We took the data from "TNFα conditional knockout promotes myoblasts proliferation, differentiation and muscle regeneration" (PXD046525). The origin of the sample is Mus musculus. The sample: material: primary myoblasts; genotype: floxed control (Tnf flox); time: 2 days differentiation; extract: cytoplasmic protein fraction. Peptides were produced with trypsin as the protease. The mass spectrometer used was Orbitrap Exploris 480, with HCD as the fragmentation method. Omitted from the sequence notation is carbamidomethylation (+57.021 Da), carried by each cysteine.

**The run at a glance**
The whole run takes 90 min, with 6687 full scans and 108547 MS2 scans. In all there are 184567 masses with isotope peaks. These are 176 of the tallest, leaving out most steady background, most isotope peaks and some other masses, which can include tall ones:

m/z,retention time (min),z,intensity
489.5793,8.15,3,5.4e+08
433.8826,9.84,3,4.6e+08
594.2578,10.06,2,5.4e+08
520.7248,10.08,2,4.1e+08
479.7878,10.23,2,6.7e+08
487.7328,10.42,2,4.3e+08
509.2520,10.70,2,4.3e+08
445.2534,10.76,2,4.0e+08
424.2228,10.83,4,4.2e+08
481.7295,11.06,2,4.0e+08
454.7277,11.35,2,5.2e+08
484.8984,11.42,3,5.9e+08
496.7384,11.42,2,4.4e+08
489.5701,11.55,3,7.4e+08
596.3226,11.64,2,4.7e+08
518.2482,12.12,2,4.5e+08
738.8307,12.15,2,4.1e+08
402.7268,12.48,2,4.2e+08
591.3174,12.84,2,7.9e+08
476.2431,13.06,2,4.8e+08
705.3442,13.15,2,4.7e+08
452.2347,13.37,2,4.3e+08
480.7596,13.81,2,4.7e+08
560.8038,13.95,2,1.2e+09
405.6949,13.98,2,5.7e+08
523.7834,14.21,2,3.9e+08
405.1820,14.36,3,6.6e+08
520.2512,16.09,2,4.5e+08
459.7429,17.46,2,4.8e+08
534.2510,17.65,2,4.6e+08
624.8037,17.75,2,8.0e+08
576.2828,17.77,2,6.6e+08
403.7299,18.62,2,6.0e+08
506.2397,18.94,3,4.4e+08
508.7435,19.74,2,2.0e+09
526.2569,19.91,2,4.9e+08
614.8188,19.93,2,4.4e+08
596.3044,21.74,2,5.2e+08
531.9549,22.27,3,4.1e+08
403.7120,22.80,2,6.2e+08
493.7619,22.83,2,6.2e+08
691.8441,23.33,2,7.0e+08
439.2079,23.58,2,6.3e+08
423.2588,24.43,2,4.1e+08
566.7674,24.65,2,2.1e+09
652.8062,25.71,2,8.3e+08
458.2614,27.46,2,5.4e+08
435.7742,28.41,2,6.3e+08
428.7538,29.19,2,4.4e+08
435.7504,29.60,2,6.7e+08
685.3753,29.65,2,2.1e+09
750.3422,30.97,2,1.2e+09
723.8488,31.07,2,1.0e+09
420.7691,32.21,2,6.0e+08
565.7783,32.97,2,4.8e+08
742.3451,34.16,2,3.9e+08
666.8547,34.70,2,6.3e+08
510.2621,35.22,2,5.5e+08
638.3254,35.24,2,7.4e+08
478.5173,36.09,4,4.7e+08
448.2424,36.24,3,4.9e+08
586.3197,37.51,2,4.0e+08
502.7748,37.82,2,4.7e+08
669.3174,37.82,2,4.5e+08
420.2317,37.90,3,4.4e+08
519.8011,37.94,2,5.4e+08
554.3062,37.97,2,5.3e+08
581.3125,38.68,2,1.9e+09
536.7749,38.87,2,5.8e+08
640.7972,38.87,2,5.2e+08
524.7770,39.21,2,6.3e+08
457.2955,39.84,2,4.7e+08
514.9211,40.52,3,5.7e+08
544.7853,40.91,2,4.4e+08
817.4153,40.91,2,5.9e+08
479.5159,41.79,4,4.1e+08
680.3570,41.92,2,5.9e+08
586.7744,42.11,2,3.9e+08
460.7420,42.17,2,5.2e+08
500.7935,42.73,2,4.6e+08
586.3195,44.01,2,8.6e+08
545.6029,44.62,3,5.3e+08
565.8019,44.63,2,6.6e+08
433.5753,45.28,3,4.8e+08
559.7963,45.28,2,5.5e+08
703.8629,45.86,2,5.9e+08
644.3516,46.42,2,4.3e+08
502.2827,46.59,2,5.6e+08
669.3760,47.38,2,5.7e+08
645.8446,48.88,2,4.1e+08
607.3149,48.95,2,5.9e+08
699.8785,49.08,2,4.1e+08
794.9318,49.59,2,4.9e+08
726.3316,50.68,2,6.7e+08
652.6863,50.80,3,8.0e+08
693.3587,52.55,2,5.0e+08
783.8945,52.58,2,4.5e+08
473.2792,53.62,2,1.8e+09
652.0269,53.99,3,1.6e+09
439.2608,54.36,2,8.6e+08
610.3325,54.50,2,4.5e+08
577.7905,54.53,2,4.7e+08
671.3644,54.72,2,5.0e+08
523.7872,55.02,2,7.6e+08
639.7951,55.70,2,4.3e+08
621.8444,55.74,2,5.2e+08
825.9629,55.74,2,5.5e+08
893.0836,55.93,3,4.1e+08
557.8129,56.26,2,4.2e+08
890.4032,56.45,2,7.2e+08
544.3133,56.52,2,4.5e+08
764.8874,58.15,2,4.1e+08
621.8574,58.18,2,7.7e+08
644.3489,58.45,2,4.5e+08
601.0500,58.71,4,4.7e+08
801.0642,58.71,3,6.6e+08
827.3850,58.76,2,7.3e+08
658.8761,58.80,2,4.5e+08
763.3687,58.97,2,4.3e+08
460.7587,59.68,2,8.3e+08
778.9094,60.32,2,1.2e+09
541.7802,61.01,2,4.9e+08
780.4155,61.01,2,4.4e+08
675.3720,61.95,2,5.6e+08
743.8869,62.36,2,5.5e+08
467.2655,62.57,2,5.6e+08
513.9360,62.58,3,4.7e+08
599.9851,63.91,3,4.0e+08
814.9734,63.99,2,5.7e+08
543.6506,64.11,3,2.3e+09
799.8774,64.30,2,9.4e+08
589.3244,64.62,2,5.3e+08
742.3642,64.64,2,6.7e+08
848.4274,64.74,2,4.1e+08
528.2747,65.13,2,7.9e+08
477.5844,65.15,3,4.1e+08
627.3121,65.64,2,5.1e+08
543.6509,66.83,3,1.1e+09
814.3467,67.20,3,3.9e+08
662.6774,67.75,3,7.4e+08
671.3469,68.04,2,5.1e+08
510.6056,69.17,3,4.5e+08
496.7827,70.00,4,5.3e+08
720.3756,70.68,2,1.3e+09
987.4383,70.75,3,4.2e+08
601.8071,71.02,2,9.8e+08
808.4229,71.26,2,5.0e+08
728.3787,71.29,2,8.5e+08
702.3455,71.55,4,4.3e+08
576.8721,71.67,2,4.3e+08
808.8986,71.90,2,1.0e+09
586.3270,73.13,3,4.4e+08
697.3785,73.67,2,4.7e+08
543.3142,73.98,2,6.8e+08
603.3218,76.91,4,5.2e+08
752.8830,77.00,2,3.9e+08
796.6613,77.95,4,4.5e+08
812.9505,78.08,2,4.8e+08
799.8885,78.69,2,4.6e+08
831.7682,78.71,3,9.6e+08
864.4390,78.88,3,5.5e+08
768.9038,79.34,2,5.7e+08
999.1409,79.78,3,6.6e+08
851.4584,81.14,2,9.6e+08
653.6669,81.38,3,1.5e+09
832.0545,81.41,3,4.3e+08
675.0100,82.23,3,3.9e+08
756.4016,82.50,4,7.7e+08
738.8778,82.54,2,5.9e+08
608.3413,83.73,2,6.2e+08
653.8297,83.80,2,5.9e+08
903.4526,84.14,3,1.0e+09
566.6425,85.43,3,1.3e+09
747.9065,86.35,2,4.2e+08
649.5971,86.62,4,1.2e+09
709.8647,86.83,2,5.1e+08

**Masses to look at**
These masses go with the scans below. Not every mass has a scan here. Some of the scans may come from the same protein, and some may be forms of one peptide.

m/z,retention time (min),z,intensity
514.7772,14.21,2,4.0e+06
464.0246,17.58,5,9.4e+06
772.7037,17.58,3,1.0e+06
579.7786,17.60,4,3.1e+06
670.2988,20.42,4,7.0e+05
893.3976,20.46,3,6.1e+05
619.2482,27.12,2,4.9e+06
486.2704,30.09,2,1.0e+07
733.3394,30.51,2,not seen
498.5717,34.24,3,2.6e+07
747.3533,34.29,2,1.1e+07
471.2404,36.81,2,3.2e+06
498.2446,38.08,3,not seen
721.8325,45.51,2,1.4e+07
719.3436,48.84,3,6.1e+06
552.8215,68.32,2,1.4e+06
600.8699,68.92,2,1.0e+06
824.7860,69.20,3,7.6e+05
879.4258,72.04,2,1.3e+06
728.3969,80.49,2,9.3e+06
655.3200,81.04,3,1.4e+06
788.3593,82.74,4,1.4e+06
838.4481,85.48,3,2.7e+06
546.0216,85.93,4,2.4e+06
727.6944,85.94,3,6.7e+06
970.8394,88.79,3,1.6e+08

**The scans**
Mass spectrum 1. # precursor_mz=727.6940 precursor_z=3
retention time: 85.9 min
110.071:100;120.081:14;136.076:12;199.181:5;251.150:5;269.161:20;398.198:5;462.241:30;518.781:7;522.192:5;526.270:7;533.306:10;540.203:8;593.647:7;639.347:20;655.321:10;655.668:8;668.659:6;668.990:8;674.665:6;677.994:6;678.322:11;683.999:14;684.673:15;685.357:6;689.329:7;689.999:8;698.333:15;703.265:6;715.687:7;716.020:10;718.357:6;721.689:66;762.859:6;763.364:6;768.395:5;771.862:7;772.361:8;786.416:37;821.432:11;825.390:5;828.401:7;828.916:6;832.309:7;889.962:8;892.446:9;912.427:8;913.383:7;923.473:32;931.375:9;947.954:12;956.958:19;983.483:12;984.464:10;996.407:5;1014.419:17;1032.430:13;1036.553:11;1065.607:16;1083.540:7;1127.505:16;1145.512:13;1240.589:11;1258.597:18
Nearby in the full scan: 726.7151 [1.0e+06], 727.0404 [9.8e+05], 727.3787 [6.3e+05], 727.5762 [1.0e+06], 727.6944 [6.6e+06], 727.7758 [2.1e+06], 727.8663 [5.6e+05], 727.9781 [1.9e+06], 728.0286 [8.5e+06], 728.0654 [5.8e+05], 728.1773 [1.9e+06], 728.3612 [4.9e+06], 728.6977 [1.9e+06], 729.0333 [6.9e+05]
Best candidate: ESGEHYEVTLLHFLQEHL
Confidence: confident
Not ruled out: nothing close
Matched peaks: 110.071 Imm-H, 120.081 Imm-F, 136.076 Imm-Y, 251.150 y2-H2O, 269.161 y2, 398.198 y3, 462.241 y7(2+), 518.781 y8(2+), 522.192 b5-H2O, 526.270 y4, 540.203 b5, 639.347 y5, 655.668 y16(3+), 684.673 y17(3+), 689.329 b12-H2O(2+), 698.333 b12(2+), 703.265 b6, 721.689 p-H2O(3+), 762.859 b13-H2O(2+), 763.364 b13-H2O(2+) iso1, 768.395 y6-H2O, 771.862 b13(2+), 772.361 b13(2+) iso1, 786.416 y6, 821.432 y13(2+), 828.401 b14(2+), 832.309 b7, 889.962 y14(2+), 892.446 b15(2+), 913.383 b8-H2O, 923.473 y7, 931.375 b8, 947.954 b16-H2O(2+), 956.958 b16(2+), 1014.419 b9-H2O, 1032.430 b9, 1036.553 y8, 1127.505 b10-H2O, 1145.512 b10, 1240.589 b11-H2O, 1258.597 b11

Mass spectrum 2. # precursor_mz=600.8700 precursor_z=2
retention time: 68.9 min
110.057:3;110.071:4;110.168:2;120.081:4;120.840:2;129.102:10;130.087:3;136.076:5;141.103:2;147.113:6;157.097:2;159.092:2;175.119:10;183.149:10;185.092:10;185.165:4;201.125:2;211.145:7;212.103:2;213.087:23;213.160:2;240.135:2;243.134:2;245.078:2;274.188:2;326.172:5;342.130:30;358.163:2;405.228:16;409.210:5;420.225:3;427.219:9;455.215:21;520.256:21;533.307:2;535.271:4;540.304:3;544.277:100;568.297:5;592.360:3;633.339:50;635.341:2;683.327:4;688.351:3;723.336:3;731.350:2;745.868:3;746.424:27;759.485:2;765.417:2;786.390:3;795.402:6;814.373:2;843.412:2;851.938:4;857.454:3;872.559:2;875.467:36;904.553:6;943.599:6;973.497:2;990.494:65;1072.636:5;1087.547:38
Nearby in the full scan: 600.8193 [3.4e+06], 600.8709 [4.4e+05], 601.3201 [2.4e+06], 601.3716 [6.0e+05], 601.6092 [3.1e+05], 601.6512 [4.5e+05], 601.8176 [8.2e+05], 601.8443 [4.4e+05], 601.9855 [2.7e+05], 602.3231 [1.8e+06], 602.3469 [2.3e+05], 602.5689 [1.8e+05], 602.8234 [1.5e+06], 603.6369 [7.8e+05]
Best candidate: KEALLLLSWK
Confidence: fairly confident
Not ruled out: nothing close
Matched peaks: 129.102 y1-H2O, 130.087 y1-NH3, 147.113 y1, 159.092 Imm-W, 240.135 b2-H2O, 420.225 y3, 533.307 y4, 592.360 p-NH3(2+), 759.485 y6, 872.559 y7, 943.599 y8, 1072.636 y9
Likely also present: IPDEIIDMVR (2+, m/z 600.82): 175.119 y1, 211.145 b2, 274.188 y2, 326.172 b3, 405.228 y3, 455.215 b4, 520.256 y4, 568.297 b5, 633.339 y5, 746.424 y6, 875.467 y7, 990.494 y8, 1087.547 y9

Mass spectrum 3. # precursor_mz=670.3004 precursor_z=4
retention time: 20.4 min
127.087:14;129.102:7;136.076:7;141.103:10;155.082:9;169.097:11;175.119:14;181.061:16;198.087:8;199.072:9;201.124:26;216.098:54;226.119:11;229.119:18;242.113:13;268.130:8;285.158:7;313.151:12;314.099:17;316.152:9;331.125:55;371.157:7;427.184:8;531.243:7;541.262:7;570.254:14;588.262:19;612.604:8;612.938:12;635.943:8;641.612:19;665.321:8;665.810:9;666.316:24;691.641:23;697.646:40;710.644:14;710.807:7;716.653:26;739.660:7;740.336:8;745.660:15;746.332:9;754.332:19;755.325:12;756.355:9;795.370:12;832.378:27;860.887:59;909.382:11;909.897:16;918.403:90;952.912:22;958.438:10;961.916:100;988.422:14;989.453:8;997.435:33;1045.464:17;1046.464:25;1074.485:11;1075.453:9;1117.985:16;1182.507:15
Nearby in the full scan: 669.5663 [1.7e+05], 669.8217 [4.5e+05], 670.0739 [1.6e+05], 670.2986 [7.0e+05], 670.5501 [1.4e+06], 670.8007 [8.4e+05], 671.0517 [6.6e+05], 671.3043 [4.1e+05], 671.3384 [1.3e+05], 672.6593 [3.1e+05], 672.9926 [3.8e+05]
Best candidate: SQDLSGPASN[Deamidated]GGVSHTHSYEAQYER
Confidence: confident
Not ruled out: nothing close
Matched peaks: 127.087 int GP-CO, 136.076 Imm-Y, 141.103 int PA-CO, 155.082 int GP, 169.097 int PA, 175.119 y1, 198.087 b2-H2O, 199.072 b2-NH3, 201.124 int LS, 216.098 b2, 226.119 int GPA, 229.119 int DL, 242.113 int SGP, 313.151 int SGPA, 314.099 b3-NH3, 316.152 int DLS, 331.125 b3, 371.157 int PASN[Deamidated], 427.184 b4-NH3, 531.243 b5, 570.254 b6-H2O, 588.262 b6, 612.604 y16(3+), 612.938 y16(3+) iso1, 641.612 y17(3+), 666.316 y5, 697.646 y19(3+), 710.807 y11(2+), 716.653 y20(3+), 745.660 y21(3+), 754.332 y12(2+), 756.355 b8, 795.370 y6, 832.378 y14(2+), 860.887 b18(2+), 909.382 y16-H2O(2+), 909.897 y16-NH3(2+), 918.403 y16(2+), 952.912 y17-H2O(2+), 958.438 y7, 961.916 y17(2+), 988.422 y18-H2O(2+), 997.435 y18(2+), 1045.464 y8, 1074.485 y20(2+), 1117.985 y21(2+), 1182.507 y9

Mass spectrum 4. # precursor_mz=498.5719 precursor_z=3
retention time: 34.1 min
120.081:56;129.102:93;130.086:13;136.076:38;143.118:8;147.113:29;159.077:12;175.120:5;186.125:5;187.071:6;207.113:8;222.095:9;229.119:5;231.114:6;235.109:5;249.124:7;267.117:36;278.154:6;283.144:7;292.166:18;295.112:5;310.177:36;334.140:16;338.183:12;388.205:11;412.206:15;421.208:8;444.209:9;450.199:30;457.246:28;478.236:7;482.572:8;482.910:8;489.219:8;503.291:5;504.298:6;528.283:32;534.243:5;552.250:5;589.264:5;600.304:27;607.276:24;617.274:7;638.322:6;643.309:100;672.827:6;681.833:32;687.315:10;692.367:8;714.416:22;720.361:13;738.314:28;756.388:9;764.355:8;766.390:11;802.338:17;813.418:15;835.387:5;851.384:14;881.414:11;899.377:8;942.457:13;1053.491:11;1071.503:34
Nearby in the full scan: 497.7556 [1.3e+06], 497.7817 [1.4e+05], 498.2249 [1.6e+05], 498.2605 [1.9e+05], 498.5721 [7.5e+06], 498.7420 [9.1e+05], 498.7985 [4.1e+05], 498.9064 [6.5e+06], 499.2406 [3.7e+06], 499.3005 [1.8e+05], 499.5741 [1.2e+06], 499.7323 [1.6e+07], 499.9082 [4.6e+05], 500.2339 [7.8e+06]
Best candidate: MYKEEGLN[Deamidated]AFYK
Confidence: confident
Not ruled out: nothing close
Matched peaks: 120.081 Imm-F, 129.102 y1-H2O, 130.086 y1-NH3, 136.076 Imm-Y, 147.113 y1, 159.077 int EG-CO, 187.071 int EG, 229.119 int LN[Deamidated], 267.117 a2, 292.166 y2-H2O, 295.112 b2, 310.177 y2, 334.140 int N[Deamidated]AF, 421.208 int YKE, 444.209 int KEEG, 457.246 y3, 528.283 y4, 534.243 b4-H2O, 552.250 b4, 600.304 y10(2+), 643.309 y5, 672.827 y11-H2O(2+), 681.833 y11(2+), 738.314 b6, 756.388 y6, 813.418 y7, 942.457 y8, 1053.491 y9-H2O, 1071.503 y9

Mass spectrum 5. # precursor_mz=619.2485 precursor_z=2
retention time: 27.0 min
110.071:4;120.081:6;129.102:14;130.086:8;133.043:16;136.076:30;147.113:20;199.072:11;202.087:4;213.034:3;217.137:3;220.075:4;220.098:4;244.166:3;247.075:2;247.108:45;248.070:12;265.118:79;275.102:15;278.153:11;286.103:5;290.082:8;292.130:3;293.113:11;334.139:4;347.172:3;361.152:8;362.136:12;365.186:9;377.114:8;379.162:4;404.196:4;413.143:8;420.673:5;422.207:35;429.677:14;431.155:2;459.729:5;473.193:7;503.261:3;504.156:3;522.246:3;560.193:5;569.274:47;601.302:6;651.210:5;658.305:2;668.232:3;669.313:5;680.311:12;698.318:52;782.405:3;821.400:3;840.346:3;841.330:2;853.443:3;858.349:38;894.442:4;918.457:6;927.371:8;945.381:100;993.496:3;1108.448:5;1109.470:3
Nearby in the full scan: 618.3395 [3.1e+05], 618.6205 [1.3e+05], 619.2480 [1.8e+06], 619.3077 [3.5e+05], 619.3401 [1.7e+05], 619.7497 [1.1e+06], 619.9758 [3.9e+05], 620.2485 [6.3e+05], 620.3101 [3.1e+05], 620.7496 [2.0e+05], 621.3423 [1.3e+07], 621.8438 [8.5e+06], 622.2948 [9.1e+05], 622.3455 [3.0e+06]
Best candidate: EYSCEFGSMK
Confidence: confident
Not ruled out: nothing close
Matched peaks: 120.081 Imm-F, 129.102 y1-H2O, 130.086 y1-NH3, 133.043 Imm-C(cam), 136.076 Imm-Y, 147.113 y1, 220.075 int SC-CO, 248.070 int SC, 265.118 a2, 275.102 b2-H2O, 278.153 y2, 290.082 int CE, 292.130 int FGS, 293.113 b2, 334.139 int EFG, 347.172 y3-H2O, 362.136 b3-H2O, 365.186 y3, 377.114 int SCE, 404.196 y4-H2O, 420.673 y7-H2O(2+), 422.207 y4, 429.677 y7(2+), 473.193 y8(2+), 569.274 y5, 651.210 b5-H2O, 680.311 y6-H2O, 698.318 y6, 858.349 y7, 927.371 y8-H2O, 945.381 y8, 1108.448 y9

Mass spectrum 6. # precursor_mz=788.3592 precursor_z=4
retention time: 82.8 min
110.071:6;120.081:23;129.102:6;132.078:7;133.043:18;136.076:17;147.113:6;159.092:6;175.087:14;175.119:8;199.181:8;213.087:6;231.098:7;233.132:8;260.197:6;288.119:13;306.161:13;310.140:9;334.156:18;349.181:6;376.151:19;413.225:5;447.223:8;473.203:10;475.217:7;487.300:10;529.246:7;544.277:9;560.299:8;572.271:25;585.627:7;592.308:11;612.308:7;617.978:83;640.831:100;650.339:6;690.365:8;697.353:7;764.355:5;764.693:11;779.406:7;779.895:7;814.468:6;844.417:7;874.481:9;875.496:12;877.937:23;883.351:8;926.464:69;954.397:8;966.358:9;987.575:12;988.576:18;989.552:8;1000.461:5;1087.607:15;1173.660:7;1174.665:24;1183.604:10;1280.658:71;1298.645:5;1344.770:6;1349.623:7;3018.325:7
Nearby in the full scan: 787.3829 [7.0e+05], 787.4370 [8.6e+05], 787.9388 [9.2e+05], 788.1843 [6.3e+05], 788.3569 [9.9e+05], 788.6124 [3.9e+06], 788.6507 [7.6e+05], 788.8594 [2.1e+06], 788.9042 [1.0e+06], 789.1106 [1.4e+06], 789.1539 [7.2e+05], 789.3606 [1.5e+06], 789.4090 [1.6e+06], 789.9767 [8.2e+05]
Best candidate: FWASMMEAANCPPDYVPPEIFHFHTR
Confidence: confident
Not ruled out: nothing close
Matched peaks: 110.071 Imm-H, 120.081 Imm-F, 133.043 Imm-C(cam), 136.076 Imm-Y, 159.092 Imm-W, 175.119 y1, 213.087 int PD, 306.161 a2, 310.140 int PPD, 334.156 b2, 349.181 y5(2+), 376.151 int PDY, 413.225 y3, 473.203 int PPDY, 475.217 int PDYV, 560.299 y4, 572.271 int PPDYV, 585.627 y14(3+), 592.308 y9(2+), 617.978 y15(3+), 640.831 y10(2+), 690.365 y11(2+), 697.353 y5, 844.417 y6, 877.937 y14(2+), 883.351 b7, 926.464 y15(2+), 954.397 b8, 1183.604 y9, 1280.658 y10

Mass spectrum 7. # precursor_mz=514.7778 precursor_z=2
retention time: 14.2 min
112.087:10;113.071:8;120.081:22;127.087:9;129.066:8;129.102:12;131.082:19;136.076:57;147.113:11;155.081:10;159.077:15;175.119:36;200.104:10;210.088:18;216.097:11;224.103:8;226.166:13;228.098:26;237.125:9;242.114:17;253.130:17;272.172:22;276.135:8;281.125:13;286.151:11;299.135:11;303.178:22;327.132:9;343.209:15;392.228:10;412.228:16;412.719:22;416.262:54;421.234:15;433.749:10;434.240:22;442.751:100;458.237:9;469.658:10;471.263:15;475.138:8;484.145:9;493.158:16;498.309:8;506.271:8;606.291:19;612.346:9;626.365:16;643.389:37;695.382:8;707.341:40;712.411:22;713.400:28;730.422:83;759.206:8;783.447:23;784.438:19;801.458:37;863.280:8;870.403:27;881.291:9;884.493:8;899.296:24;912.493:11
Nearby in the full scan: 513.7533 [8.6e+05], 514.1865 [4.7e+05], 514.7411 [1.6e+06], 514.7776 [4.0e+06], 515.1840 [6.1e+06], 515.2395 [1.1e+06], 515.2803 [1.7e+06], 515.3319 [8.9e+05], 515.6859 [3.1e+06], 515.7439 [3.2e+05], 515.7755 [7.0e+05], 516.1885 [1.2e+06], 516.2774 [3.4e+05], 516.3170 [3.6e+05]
Best candidate: GST[Dehydrated]ASQVLQR
Confidence: fairly confident
Not ruled out: nothing close
Matched peaks: 112.087 Imm-R-NH3, 127.087 int T[Dehydrated]A-CO, 131.082 int AS-CO, 155.081 int T[Dehydrated]A, 159.077 int AS, 175.119 y1, 200.104 a3, 210.088 b3-H2O, 216.097 int SQ, 224.103 int ST[Dehydrated]A-H2O, 228.098 b3, 242.114 int ST[Dehydrated]A, 281.125 b4-H2O, 286.151 y2-NH3, 299.135 b4, 303.178 y2, 392.228 y7-H2O(2+), 416.262 y3, 433.749 y8-H2O(2+), 434.240 y8-NH3(2+), 442.751 y8(2+), 498.309 y4-NH3, 626.365 y5-NH3, 643.389 y5, 712.411 y6-H2O, 713.400 y6-NH3, 730.422 y6, 783.447 y7-H2O, 784.438 y7-NH3, 801.458 y7, 884.493 y8

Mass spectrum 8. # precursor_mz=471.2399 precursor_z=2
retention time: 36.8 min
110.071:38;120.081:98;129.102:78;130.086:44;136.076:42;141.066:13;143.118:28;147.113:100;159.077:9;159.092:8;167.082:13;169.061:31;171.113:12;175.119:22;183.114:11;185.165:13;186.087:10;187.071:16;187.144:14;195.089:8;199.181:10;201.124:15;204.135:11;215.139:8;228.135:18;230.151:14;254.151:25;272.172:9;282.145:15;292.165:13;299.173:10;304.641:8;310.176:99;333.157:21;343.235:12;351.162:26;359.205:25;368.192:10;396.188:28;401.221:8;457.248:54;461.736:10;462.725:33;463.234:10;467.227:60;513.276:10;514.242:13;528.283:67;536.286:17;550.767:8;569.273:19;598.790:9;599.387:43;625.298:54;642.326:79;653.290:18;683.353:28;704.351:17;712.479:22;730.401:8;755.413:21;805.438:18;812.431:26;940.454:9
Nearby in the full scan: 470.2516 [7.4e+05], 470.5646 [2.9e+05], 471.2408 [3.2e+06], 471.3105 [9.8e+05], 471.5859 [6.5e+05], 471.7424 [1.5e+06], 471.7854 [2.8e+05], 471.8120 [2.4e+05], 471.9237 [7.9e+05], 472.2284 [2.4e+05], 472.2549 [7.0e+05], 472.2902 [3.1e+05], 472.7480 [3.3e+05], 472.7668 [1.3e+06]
Against scan 4, this peptide measures about 552.23 Da lighter. Recurring here: that scan's y1, y2, y3 and y4.
Best candidate: EGLNAFYK
Confidence: confident
Not ruled out: nothing close
Matched peaks: 120.081 Imm-F, 129.102 y1-H2O, 130.086 y1-NH3, 136.076 Imm-Y, 143.118 int GL-CO, 147.113 y1, 159.077 a2, 169.061 b2-H2O, 171.113 int GL, 186.087 int NA, 187.071 b2, 228.135 int LN, 282.145 b3-H2O, 292.165 y2-H2O, 299.173 int LNA, 310.176 y2, 333.157 int NAF, 396.188 b4-H2O, 457.248 y3, 462.725 p-NH3(2+), 467.227 b5-H2O, 528.283 y4, 625.298 y5-NH3, 642.326 y5, 755.413 y6, 812.431 y7

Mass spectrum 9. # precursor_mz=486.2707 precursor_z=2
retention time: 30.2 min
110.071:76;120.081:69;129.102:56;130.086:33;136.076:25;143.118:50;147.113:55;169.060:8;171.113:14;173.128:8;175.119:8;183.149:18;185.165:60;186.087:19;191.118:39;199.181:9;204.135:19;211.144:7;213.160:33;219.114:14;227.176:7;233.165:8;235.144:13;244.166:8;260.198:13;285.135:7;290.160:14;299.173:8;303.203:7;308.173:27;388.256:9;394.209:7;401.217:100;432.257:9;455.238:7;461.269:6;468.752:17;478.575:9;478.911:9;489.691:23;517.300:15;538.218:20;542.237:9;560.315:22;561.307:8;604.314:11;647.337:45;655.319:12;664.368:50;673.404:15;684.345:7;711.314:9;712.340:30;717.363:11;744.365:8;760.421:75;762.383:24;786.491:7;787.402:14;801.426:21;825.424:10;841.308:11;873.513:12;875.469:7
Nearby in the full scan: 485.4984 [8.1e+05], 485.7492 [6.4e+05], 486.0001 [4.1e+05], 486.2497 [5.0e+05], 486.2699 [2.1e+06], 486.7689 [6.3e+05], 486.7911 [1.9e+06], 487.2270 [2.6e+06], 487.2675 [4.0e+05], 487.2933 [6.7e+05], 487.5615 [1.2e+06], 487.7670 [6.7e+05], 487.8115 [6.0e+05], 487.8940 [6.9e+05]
Best candidate: GLHFEGALK
Confidence: confident
Not ruled out: nothing close
Matched peaks: 110.071 Imm-H, 120.081 Imm-F, 129.102 y1-H2O, 130.086 y1-NH3, 143.118 a2, 147.113 y1, 171.113 b2, 260.198 y2, 285.135 int HF, 290.160 b3-H2O, 308.173 b3, 388.256 y4, 401.217 y7(2+), 455.238 b4, 517.300 y5, 647.337 y6-NH3, 664.368 y6, 684.345 a7, 712.340 b7, 801.426 y7, 825.424 b8

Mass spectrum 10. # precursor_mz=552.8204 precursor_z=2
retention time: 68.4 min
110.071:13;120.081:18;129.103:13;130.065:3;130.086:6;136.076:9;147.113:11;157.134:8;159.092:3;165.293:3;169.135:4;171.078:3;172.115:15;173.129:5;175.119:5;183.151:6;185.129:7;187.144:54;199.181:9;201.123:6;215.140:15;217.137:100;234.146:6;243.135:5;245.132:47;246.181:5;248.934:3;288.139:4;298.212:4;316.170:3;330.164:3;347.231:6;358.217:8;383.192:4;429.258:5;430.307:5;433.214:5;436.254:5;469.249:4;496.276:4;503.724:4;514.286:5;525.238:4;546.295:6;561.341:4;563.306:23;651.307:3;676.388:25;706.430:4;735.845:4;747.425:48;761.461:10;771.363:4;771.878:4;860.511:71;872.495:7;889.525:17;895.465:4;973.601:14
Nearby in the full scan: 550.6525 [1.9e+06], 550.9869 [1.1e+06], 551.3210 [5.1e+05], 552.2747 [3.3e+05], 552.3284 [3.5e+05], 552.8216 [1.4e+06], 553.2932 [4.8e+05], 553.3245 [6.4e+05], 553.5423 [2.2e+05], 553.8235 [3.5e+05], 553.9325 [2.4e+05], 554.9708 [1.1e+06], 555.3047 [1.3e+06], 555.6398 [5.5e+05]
Best candidate: MLLAISELSK
Confidence: confident
Not ruled out: nothing close
Matched peaks: 129.103 y1-H2O, 130.086 y1-NH3, 147.113 y1, 157.134 int LA-CO, 173.129 int IS-CO, 185.129 int LA, 201.123 int IS, 215.140 int EL-CO, 217.137 a2, 234.146 y2, 243.135 int EL, 245.132 b2, 298.212 int LLA, 330.164 int ISE, 347.231 y3, 358.217 b3, 429.258 b4, 563.306 y5, 676.388 y6, 747.425 y7, 860.511 y8, 973.601 y9

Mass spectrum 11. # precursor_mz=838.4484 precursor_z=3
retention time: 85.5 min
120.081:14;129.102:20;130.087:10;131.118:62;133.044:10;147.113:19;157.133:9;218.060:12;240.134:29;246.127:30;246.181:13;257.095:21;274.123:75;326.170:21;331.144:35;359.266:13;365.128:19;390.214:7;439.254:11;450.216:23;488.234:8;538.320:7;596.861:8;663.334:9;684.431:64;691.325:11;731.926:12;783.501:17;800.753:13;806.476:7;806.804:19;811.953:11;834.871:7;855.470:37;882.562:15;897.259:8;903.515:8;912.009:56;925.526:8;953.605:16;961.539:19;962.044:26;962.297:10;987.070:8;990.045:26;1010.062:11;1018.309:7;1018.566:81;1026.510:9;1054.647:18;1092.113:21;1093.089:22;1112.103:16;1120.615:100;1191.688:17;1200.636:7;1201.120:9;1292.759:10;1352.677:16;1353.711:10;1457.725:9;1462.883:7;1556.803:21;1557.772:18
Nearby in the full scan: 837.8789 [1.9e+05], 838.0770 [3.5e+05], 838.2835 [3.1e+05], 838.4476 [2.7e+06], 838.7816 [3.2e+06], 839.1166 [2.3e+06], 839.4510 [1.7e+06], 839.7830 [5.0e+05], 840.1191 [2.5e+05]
Best candidate: LCGFGGVLSCGLTHTAVVPLDLVK
Confidence: confident
Not ruled out: nothing close
Matched peaks: 120.081 Imm-F, 129.102 y1-H2O, 130.087 y1-NH3, 133.044 Imm-C(cam), 147.113 y1, 218.060 int CG, 246.127 a2, 246.181 y2, 274.123 b2, 326.170 int PLD, 331.144 b3, 359.266 y3, 365.128 int CGF, 439.254 int PLDL, 663.334 a7, 684.431 y6, 691.325 b7, 731.926 y14(2+), 783.501 y7, 800.753 y23(3+), 811.953 y15(2+), 855.470 y16(2+), 882.562 y8, 912.009 y17(2+), 953.605 y9, 961.539 y18(2+), 962.044 y18(2+) iso1, 990.045 y19(2+), 1010.062 y20-NH3(2+), 1018.566 y20(2+), 1054.647 y10, 1092.113 y21(2+), 1112.103 y22-NH3(2+), 1120.615 y22(2+), 1200.636 y23(2+), 1292.759 y12, 1462.883 y14

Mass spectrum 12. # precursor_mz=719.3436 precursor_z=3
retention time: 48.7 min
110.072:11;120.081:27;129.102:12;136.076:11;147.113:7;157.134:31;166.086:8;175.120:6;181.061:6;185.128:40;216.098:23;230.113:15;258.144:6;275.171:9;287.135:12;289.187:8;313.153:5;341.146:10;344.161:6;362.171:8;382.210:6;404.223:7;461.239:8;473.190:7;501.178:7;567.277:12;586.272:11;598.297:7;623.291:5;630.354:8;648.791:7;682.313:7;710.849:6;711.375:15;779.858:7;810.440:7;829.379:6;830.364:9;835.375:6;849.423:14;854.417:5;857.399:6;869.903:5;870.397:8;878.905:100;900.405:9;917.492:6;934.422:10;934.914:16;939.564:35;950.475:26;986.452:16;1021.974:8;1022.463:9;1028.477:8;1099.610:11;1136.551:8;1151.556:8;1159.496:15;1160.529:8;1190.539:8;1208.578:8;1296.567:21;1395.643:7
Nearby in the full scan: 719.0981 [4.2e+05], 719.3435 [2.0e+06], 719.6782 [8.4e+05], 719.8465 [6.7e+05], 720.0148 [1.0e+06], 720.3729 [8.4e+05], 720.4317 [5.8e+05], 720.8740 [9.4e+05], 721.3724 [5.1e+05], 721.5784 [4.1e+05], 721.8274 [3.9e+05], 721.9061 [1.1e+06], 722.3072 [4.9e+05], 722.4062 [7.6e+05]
Best candidate: LASQPTYVHMQAFDYEQK
Confidence: confident
Not ruled out: nothing close
Matched peaks: 110.072 Imm-H, 120.081 Imm-F, 129.102 y1-H2O, 136.076 Imm-Y, 147.113 y1, 157.134 a2, 185.128 b2, 216.098 int SQ, 258.144 y2-NH3, 275.171 y2, 287.135 int ASQ, 313.153 int SQP, 344.161 int PTY-H2O, 362.171 int PTY, 382.210 b4-H2O, 461.239 int PTYV, 567.277 y4, 598.297 int PTYVH, 648.791 y10(2+), 682.313 y5, 779.858 y12(2+), 829.379 y6, 830.364 y13(2+), 869.903 y14-H2O(2+), 870.397 y14-NH3(2+), 878.905 y14(2+), 900.405 y7, 934.422 y15-NH3(2+), 986.452 y16(2+), 1021.974 y17(2+), 1028.477 y8, 1159.496 y9, 1296.567 y10, 1395.643 y11

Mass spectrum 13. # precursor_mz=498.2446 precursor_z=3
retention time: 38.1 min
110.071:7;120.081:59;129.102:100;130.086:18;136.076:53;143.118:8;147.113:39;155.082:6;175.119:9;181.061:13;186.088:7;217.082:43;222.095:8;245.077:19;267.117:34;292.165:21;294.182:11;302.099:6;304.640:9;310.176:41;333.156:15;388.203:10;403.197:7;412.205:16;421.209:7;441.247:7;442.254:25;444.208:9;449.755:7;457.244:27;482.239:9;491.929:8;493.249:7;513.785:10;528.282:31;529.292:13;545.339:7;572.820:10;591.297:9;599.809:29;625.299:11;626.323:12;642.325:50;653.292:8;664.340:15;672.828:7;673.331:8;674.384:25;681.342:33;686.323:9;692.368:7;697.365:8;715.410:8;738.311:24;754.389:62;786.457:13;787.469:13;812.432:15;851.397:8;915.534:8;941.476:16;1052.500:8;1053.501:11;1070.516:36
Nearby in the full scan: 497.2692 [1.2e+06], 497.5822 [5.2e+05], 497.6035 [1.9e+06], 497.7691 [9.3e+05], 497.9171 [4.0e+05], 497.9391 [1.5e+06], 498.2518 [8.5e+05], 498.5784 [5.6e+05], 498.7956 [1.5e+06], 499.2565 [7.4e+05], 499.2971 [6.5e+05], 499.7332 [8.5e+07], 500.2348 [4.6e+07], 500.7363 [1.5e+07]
Against scan 4, this peptide measures about 0.98 Da lighter. Recurring here: that scan's b6, y1, y2, y3 and y4. Shifted by that mass, divided by the ion's charge: scan 4's y5 to 642.325, y7 to 812.432, y8 to 941.476, y9 to 1070.516, y10(2+) to 599.809.
Best candidate: MYKEEGLNAFYK
Confidence: confident
Not ruled out: nothing close
Matched peaks: 120.081 Imm-F, 129.102 y1-H2O, 130.086 y1-NH3, 136.076 Imm-Y, 147.113 y1, 186.088 int NA, 267.117 a2, 292.165 y2-H2O, 310.176 y2, 333.156 int NAF, 403.197 int YKE-H2O, 421.209 int YKE, 444.208 int KEEG, 457.244 y3, 528.282 y4, 591.297 y10-NH3(2+), 599.809 y10(2+), 625.299 y5-NH3, 642.325 y5, 672.828 y11-NH3(2+), 673.331 y11-NH3(2+) iso1, 681.342 y11(2+), 738.311 b6, 812.432 y7, 851.397 b7, 941.476 y8, 1052.500 y9-H2O, 1070.516 y9

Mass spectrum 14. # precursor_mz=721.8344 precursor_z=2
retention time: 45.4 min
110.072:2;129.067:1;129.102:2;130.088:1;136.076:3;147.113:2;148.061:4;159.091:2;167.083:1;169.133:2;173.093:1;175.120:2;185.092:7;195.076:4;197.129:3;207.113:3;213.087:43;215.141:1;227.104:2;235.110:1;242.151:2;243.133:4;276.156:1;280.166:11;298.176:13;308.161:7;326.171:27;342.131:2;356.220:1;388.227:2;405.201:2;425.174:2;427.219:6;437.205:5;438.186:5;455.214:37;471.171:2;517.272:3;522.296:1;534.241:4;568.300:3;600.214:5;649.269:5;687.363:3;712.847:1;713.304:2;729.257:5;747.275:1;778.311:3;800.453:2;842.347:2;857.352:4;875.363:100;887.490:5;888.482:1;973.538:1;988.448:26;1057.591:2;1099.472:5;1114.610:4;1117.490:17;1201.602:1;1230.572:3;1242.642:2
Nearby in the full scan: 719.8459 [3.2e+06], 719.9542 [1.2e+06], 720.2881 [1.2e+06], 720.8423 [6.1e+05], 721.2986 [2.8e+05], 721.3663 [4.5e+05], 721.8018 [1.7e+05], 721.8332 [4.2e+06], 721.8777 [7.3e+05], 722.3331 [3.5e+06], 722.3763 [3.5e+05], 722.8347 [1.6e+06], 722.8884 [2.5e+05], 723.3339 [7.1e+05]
Best candidate: [Gln->pyro-Glu]-QTLEIAEDM[Oxidation]HEK
Confidence: tentative
Not ruled out: [Gln->pyro-Glu]-QTLEAIEDM[Oxidation]HEK, doubtful
Matched peaks, assuming the first: 110.072 Imm-H, 129.102 y1-H2O, 130.088 y1-NH3, 147.113 y1, 185.092 a2, 195.076 b2-H2O, 197.129 int TL-H2O, 213.087 b2, 215.141 int TL, 243.133 int LE, 276.156 y2, 298.176 a3, 308.161 b3-H2O, 326.171 b3, 356.220 int LEI, 427.219 a4, 437.205 b4-H2O, 438.186 y7(2+), 455.214 b4, 568.300 b5, 713.304 p-NH3(2+), 857.352 y7-H2O, 875.363 y7, 988.448 y8, 1099.472 y9-H2O, 1117.490 y9, 1230.572 y10

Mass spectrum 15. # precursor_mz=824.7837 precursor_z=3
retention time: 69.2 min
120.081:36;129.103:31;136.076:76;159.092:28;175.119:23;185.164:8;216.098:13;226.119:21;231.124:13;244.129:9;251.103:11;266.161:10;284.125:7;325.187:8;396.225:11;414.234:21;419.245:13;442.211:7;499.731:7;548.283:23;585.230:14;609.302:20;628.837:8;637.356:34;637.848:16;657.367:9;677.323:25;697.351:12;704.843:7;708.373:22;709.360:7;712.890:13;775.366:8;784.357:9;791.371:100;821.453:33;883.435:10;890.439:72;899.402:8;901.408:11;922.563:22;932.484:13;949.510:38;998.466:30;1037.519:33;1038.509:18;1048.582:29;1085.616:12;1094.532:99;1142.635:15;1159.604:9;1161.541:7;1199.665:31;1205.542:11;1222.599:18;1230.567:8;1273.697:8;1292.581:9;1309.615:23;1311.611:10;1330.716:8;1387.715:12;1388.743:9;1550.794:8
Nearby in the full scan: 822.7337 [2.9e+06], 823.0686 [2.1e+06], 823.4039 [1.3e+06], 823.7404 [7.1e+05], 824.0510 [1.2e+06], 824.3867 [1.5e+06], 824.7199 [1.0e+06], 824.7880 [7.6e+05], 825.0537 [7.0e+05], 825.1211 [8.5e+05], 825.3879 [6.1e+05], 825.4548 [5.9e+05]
Best candidate: KHPTVLFVYGGPQVQLVNNSFK
Confidence: fairly confident
Not ruled out: nothing close
Matched peaks: 120.081 Imm-F, 129.103 y1-H2O, 136.076 Imm-Y, 226.119 int PQ, 266.161 b2, 325.187 int PQV, 609.302 y5, 628.837 y11-NH3(2+), 637.356 y11(2+), 708.373 y6, 712.890 b13(2+), 821.453 y7, 922.563 b8, 932.484 y8-NH3, 949.510 y8, 1048.582 y9, 1085.616 b9, 1142.635 b10, 1159.604 y10-NH3, 1199.665 b11, 1273.697 y11, 1330.716 y12, 1387.715 y13, 1550.794 y14

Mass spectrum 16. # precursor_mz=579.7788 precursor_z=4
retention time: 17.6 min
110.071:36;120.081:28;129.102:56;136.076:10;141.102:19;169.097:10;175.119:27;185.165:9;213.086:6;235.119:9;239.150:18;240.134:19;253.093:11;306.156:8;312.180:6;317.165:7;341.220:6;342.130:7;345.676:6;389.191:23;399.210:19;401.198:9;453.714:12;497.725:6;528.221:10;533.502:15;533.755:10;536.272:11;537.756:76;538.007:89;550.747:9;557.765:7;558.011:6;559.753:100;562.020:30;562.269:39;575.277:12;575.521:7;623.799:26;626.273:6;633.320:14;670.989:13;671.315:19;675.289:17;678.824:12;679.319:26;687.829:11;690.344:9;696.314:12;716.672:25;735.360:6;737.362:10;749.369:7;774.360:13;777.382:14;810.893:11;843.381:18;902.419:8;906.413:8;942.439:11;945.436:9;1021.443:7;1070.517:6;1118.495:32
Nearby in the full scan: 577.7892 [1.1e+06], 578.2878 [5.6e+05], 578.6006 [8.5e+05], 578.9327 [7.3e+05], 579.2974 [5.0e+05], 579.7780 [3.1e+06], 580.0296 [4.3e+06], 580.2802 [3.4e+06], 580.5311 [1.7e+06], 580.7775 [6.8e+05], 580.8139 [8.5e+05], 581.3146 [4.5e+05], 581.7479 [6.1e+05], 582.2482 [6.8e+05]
Best candidate: APHDFQFVQKPDESGPHSHR
Confidence: confident
Not ruled out: nothing close
Matched peaks: 110.071 Imm-H, 120.081 Imm-F, 141.102 a2, 169.097 b2, 175.119 y1, 213.086 int PD, 235.119 int PH, 253.093 int HD, 306.156 b3, 312.180 y2, 317.165 y5(2+), 342.130 int PDE, 345.676 y6(2+), 389.191 y7(2+), 399.210 y3, 453.714 y8(2+), 528.221 int HDFQ, 536.272 y4, 537.756 y18(4+), 538.007 y18(4+) iso1, 550.747 y10-H2O(2+), 559.753 y10(2+), 562.020 y19(4+), 562.269 y19(4+) iso1, 575.277 p-H2O(4+), 575.521 p-NH3(4+), 623.799 y11(2+), 633.320 y5, 670.989 y17(3+), 678.824 y12-H2O(2+), 679.319 y12-NH3(2+), 687.829 y12(2+), 690.344 y6, 696.314 b6, 716.672 y18(3+), 737.362 y13(2+), 777.382 y7, 810.893 y14(2+), 843.381 b7, 906.413 y8, 942.439 b8, 1021.443 y9, 1070.517 b9, 1118.495 y10

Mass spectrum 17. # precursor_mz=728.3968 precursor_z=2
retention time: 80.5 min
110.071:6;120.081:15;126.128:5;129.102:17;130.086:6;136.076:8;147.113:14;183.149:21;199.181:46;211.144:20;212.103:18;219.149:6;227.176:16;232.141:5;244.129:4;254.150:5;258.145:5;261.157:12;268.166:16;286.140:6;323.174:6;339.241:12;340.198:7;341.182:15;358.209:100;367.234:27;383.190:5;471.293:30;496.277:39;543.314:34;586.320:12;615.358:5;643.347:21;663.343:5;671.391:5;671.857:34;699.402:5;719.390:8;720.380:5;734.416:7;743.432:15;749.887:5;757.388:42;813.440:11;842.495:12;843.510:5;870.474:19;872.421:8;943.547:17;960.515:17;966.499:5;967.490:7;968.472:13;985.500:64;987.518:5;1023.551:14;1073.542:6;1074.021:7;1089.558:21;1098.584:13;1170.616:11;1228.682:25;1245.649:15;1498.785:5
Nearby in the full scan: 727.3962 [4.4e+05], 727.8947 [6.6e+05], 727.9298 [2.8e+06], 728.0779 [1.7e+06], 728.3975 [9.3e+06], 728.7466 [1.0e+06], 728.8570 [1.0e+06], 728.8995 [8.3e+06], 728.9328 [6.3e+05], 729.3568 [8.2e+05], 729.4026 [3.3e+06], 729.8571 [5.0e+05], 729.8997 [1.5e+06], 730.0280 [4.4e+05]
Best candidate: unknown

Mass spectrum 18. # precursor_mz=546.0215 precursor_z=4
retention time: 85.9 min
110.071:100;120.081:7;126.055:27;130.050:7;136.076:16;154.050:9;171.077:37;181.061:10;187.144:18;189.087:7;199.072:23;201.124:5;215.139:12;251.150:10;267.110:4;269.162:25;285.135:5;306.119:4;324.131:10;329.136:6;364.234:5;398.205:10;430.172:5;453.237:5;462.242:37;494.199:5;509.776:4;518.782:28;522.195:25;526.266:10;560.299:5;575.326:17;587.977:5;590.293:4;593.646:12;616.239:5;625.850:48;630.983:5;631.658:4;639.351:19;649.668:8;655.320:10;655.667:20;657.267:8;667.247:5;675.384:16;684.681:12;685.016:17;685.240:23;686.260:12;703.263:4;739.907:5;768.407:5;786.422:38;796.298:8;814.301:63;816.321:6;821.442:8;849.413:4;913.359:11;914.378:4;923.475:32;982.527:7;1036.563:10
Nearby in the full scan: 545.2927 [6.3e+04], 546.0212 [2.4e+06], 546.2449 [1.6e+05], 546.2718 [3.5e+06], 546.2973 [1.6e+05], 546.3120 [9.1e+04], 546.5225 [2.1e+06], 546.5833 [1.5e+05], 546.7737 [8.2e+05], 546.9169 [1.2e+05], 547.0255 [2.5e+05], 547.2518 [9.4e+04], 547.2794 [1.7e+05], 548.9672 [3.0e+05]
Same neutral mass as scan 1, in a different charge state and at about the same time. Recurring here: scan 1's y6, y7, y7(2+), y8, y8(2+), y13(2+), y16(3+) and y17(3+).
Best candidate: ESGEHYEVTLLHFLQEHL
Confidence: confident
Not ruled out: nothing close
Matched peaks: 110.071 Imm-H, 120.081 Imm-F, 136.076 Imm-Y, 187.144 int TL-CO, 189.087 a2, 199.072 b2-H2O, 201.124 int VT, 215.139 int TL, 251.150 y2-H2O, 267.110 int EH, 269.162 y2, 285.135 int HF, 306.119 int GEH-H2O, 324.131 int GEH, 364.234 int LLH, 398.205 y3, 430.172 int EHY, 453.237 y7-H2O(2+), 462.242 y7(2+), 509.776 y8-H2O(2+), 518.782 y8(2+), 522.195 b5-H2O, 526.266 y4, 575.326 y9(2+), 593.646 y14(3+), 625.850 y10(2+), 639.351 y5, 655.667 y16(3+), 675.384 y11(2+), 684.681 y17(3+), 685.016 y17(3+) iso1, 703.263 b6, 739.907 y12(2+), 768.407 y6-H2O, 786.422 y6, 814.301 b7-H2O, 821.442 y13(2+), 913.359 b8-H2O, 923.475 y7, 1036.563 y8

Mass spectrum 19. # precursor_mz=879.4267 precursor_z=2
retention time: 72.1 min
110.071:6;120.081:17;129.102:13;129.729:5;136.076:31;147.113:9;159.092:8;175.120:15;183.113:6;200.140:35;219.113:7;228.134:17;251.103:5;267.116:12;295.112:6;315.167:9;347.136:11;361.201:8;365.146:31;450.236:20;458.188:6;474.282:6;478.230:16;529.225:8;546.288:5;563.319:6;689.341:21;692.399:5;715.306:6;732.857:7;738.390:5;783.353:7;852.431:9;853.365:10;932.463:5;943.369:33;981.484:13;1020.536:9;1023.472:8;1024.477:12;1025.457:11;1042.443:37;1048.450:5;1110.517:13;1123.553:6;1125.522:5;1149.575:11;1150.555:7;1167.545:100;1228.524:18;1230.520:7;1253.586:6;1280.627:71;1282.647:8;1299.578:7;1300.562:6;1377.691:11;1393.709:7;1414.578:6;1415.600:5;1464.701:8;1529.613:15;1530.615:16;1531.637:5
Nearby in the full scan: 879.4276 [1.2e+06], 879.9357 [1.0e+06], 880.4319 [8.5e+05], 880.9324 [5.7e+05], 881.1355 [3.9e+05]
Best candidate: YSNILGEENTYLWR
Confidence: confident
Not ruled out: nothing close
Matched peaks: 136.076 Imm-Y, 159.092 Imm-W, 175.120 y1, 200.140 int NI-CO, 228.134 int NI, 251.103 b2, 315.167 int SNI, 347.136 b3-H2O, 361.201 y2, 365.146 b3, 450.236 a4, 474.282 y3, 478.230 b4, 738.390 y5, 852.431 y6, 981.484 y7, 1110.517 y8, 1167.545 y9, 1280.627 y10, 1393.709 y11

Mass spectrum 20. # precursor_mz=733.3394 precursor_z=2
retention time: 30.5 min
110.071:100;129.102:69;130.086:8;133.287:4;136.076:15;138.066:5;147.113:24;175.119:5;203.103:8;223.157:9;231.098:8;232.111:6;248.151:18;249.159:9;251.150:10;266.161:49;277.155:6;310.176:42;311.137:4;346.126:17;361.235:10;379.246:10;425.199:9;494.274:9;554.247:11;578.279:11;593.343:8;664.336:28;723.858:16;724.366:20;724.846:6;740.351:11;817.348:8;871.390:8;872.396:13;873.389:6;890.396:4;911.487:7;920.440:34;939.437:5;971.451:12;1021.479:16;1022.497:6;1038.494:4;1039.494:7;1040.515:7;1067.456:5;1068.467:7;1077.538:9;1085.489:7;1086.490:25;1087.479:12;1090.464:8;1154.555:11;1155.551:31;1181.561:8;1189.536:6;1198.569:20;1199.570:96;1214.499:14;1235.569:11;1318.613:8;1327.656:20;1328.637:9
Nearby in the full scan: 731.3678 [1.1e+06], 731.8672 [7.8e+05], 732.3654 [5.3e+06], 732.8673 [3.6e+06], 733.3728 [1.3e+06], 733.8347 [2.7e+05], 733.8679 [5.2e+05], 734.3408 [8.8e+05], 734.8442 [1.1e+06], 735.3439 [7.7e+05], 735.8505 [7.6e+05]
Best candidate: TEDVTPMEVTSEK
Confidence: fairly confident
Not ruled out: nothing close
Matched peaks: 129.102 y1-H2O, 130.086 y1-NH3, 147.113 y1, 203.103 a2, 231.098 b2, 346.126 b3, 920.440 y8, 1021.479 y9, 1085.489 b10-H2O, 1235.569 y11

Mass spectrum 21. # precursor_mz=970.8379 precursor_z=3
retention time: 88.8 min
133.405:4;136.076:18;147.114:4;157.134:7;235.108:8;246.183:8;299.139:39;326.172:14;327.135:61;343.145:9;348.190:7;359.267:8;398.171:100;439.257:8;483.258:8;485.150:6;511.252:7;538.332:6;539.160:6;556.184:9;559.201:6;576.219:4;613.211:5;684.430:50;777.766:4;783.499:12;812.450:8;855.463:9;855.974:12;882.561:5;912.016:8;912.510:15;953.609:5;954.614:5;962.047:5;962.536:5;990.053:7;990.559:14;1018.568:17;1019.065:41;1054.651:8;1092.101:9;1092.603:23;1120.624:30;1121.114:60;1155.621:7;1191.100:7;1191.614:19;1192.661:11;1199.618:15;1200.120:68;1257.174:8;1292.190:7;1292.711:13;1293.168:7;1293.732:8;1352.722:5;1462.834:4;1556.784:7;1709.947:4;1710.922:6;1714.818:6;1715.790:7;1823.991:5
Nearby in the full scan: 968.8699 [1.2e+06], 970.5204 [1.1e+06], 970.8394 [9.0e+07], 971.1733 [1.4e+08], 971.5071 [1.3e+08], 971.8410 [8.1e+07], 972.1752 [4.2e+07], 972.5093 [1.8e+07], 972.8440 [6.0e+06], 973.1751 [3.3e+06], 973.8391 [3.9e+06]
Compared with scan 11, the neutral mass is about 397.17 Da heavier. Shared peaks include scan 11's y9, y10, y16(2+), y17(2+), y19(2+), y20(2+), y21(2+) and y22(2+).
Best candidate: YYALCGFGGVLSCGLTHTAVVPLDLVK
Confidence: confident
Not ruled out: nothing close
Matched peaks: 136.076 Imm-Y, 147.114 y1, 235.108 int YA, 246.183 y2, 299.139 a2, 326.172 int PLD, 327.135 b2, 348.190 int YAL, 359.267 y3, 398.171 b3, 439.257 int PLDL, 483.258 a4, 511.252 b4, 684.430 y6, 783.499 y7, 855.463 y16(2+), 882.561 y8, 912.016 y17(2+), 912.510 y17(2+) iso1, 953.609 y9, 954.614 y9 iso1, 990.053 y19(2+), 990.559 y19(2+) iso1, 1018.568 y20(2+), 1019.065 y20(2+) iso1, 1054.651 y10, 1092.101 y21(2+), 1092.603 y21(2+) iso1, 1120.624 y22(2+), 1191.614 y23-H2O(2+), 1257.174 y24(2+), 1709.947 y16

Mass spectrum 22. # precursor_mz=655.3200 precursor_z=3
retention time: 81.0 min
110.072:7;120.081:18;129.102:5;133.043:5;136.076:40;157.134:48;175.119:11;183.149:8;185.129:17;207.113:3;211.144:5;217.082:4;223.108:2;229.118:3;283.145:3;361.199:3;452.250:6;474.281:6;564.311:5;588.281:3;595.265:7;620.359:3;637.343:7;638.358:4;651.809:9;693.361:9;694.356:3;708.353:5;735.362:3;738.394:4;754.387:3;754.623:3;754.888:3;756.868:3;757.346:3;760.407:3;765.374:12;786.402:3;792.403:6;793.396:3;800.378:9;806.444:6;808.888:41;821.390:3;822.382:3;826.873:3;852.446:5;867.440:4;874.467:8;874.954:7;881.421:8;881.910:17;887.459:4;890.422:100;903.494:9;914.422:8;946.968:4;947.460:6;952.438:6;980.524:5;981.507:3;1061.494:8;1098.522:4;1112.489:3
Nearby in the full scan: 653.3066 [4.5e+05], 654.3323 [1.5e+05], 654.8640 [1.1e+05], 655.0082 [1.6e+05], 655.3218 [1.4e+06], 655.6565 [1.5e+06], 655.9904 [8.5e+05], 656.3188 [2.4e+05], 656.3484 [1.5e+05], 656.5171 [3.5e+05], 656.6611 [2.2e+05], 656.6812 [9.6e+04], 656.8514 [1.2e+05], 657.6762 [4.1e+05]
Relative to scan 19, the neutral mass is about 206.10 Da heavier. Shared peaks include that scan's y1, y2, y3, y5 and y6.
Best candidate: ALYSNILGEENTYLWR plus a sodium ion in place of a proton (+21.982 Da), site not determined
Confidence: fairly confident
Not ruled out: nothing close
Matched peaks: 136.076 Imm-Y, 157.134 a2, 175.119 y1, 185.129 b2, 361.199 y2, 474.281 y3, 595.265 y9(2+), 637.343 y4, 651.809 y10(2+), 708.353 y11(2+), 738.394 y5, 756.868 y12-NH3(2+), 765.374 y12(2+), 800.378 y13-NH3(2+), 808.888 y13(2+), 852.446 y6, 881.421 y14-H2O(2+), 881.910 y14-NH3(2+), 890.422 y14(2+), 946.968 y15(2+)

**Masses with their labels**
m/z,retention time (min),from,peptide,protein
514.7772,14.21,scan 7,GST[Dehydrated]ASQVLQR,Slc25a3
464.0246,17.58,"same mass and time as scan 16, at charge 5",APHDFQFVQKPDESGPHSHR,Dpp9
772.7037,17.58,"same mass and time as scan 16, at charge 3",APHDFQFVQKPDESGPHSHR,Dpp9
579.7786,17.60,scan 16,APHDFQFVQKPDESGPHSHR,Dpp9
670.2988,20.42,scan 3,SQDLSGPASN[Deamidated]GGVSHTHSYEAQYER,Ankrd13a
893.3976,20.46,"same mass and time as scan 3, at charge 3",SQDLSGPASN[Deamidated]GGVSHTHSYEAQYER,Ankrd13a
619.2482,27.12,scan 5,EYSCEFGSMK,Slc25a3
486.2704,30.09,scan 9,GLHFEGALK,Dpp9
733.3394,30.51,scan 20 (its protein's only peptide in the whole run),TEDVTPMEVTSEK,Nfat5 (rests on one peptide)
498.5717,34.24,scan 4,MYKEEGLN[Deamidated]AFYK,Slc25a3
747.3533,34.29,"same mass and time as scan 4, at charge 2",MYKEEGLN[Deamidated]AFYK,Slc25a3
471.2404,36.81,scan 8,EGLNAFYK,Slc25a3
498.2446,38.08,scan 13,MYKEEGLNAFYK,Slc25a3
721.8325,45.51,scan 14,[Gln->pyro-Glu]-QTLEIAEDM[Oxidation]HEK (uncertain),-
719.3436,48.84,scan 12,LASQPTYVHMQAFDYEQK,Bicc1
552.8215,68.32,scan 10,MLLAISELSK,Bicc1
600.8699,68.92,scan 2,KEALLLLSWK,Dpp9
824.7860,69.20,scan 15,KHPTVLFVYGGPQVQLVNNSFK,Dpp9
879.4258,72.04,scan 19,YSNILGEENTYLWR,Slc25a3
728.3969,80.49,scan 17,unknown,-
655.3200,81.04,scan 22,ALYSNILGEENTYLWR with a sodium ion in place of a proton (+21.982 Da); the site is not settled,Slc25a3
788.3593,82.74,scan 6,FWASMMEAANCPPDYVPPEIFHFHTR,Dpp9
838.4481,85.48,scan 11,LCGFGGVLSCGLTHTAVVPLDLVK,Slc25a3
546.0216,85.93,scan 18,ESGEHYEVTLLHFLQEHL,Dpp9
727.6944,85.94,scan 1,ESGEHYEVTLLHFLQEHL,Dpp9
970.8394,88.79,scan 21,YYALCGFGGVLSCGLTHTAVVPLDLVK,Slc25a3

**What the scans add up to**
- Scans 1, 2, 6, 9, 15, 16 and 18: 6 peptides of Dipeptidyl peptidase 9 (Dpp9, Q8BVG4). These scans cover residues 51-70, 96-105, 590-615, 635-656, 685-693 and 845-862 of its 862 residues.
- Scans 4, 5, 7, 8, 11, 13, 19, 21 and 22: 8 peptides of Solute carrier family 25 member 3 (Slc25a3, Q8VEM8). These scans cover residues 49-85, 141-156, 202-213 and 291-300 of its 357 residues.
- Scans 10 and 12: 2 peptides of Protein bicaudal C homolog 1 (Bicc1, Q99MQ1). These scans cover residues 719-736 and 928-937 of its 977 residues.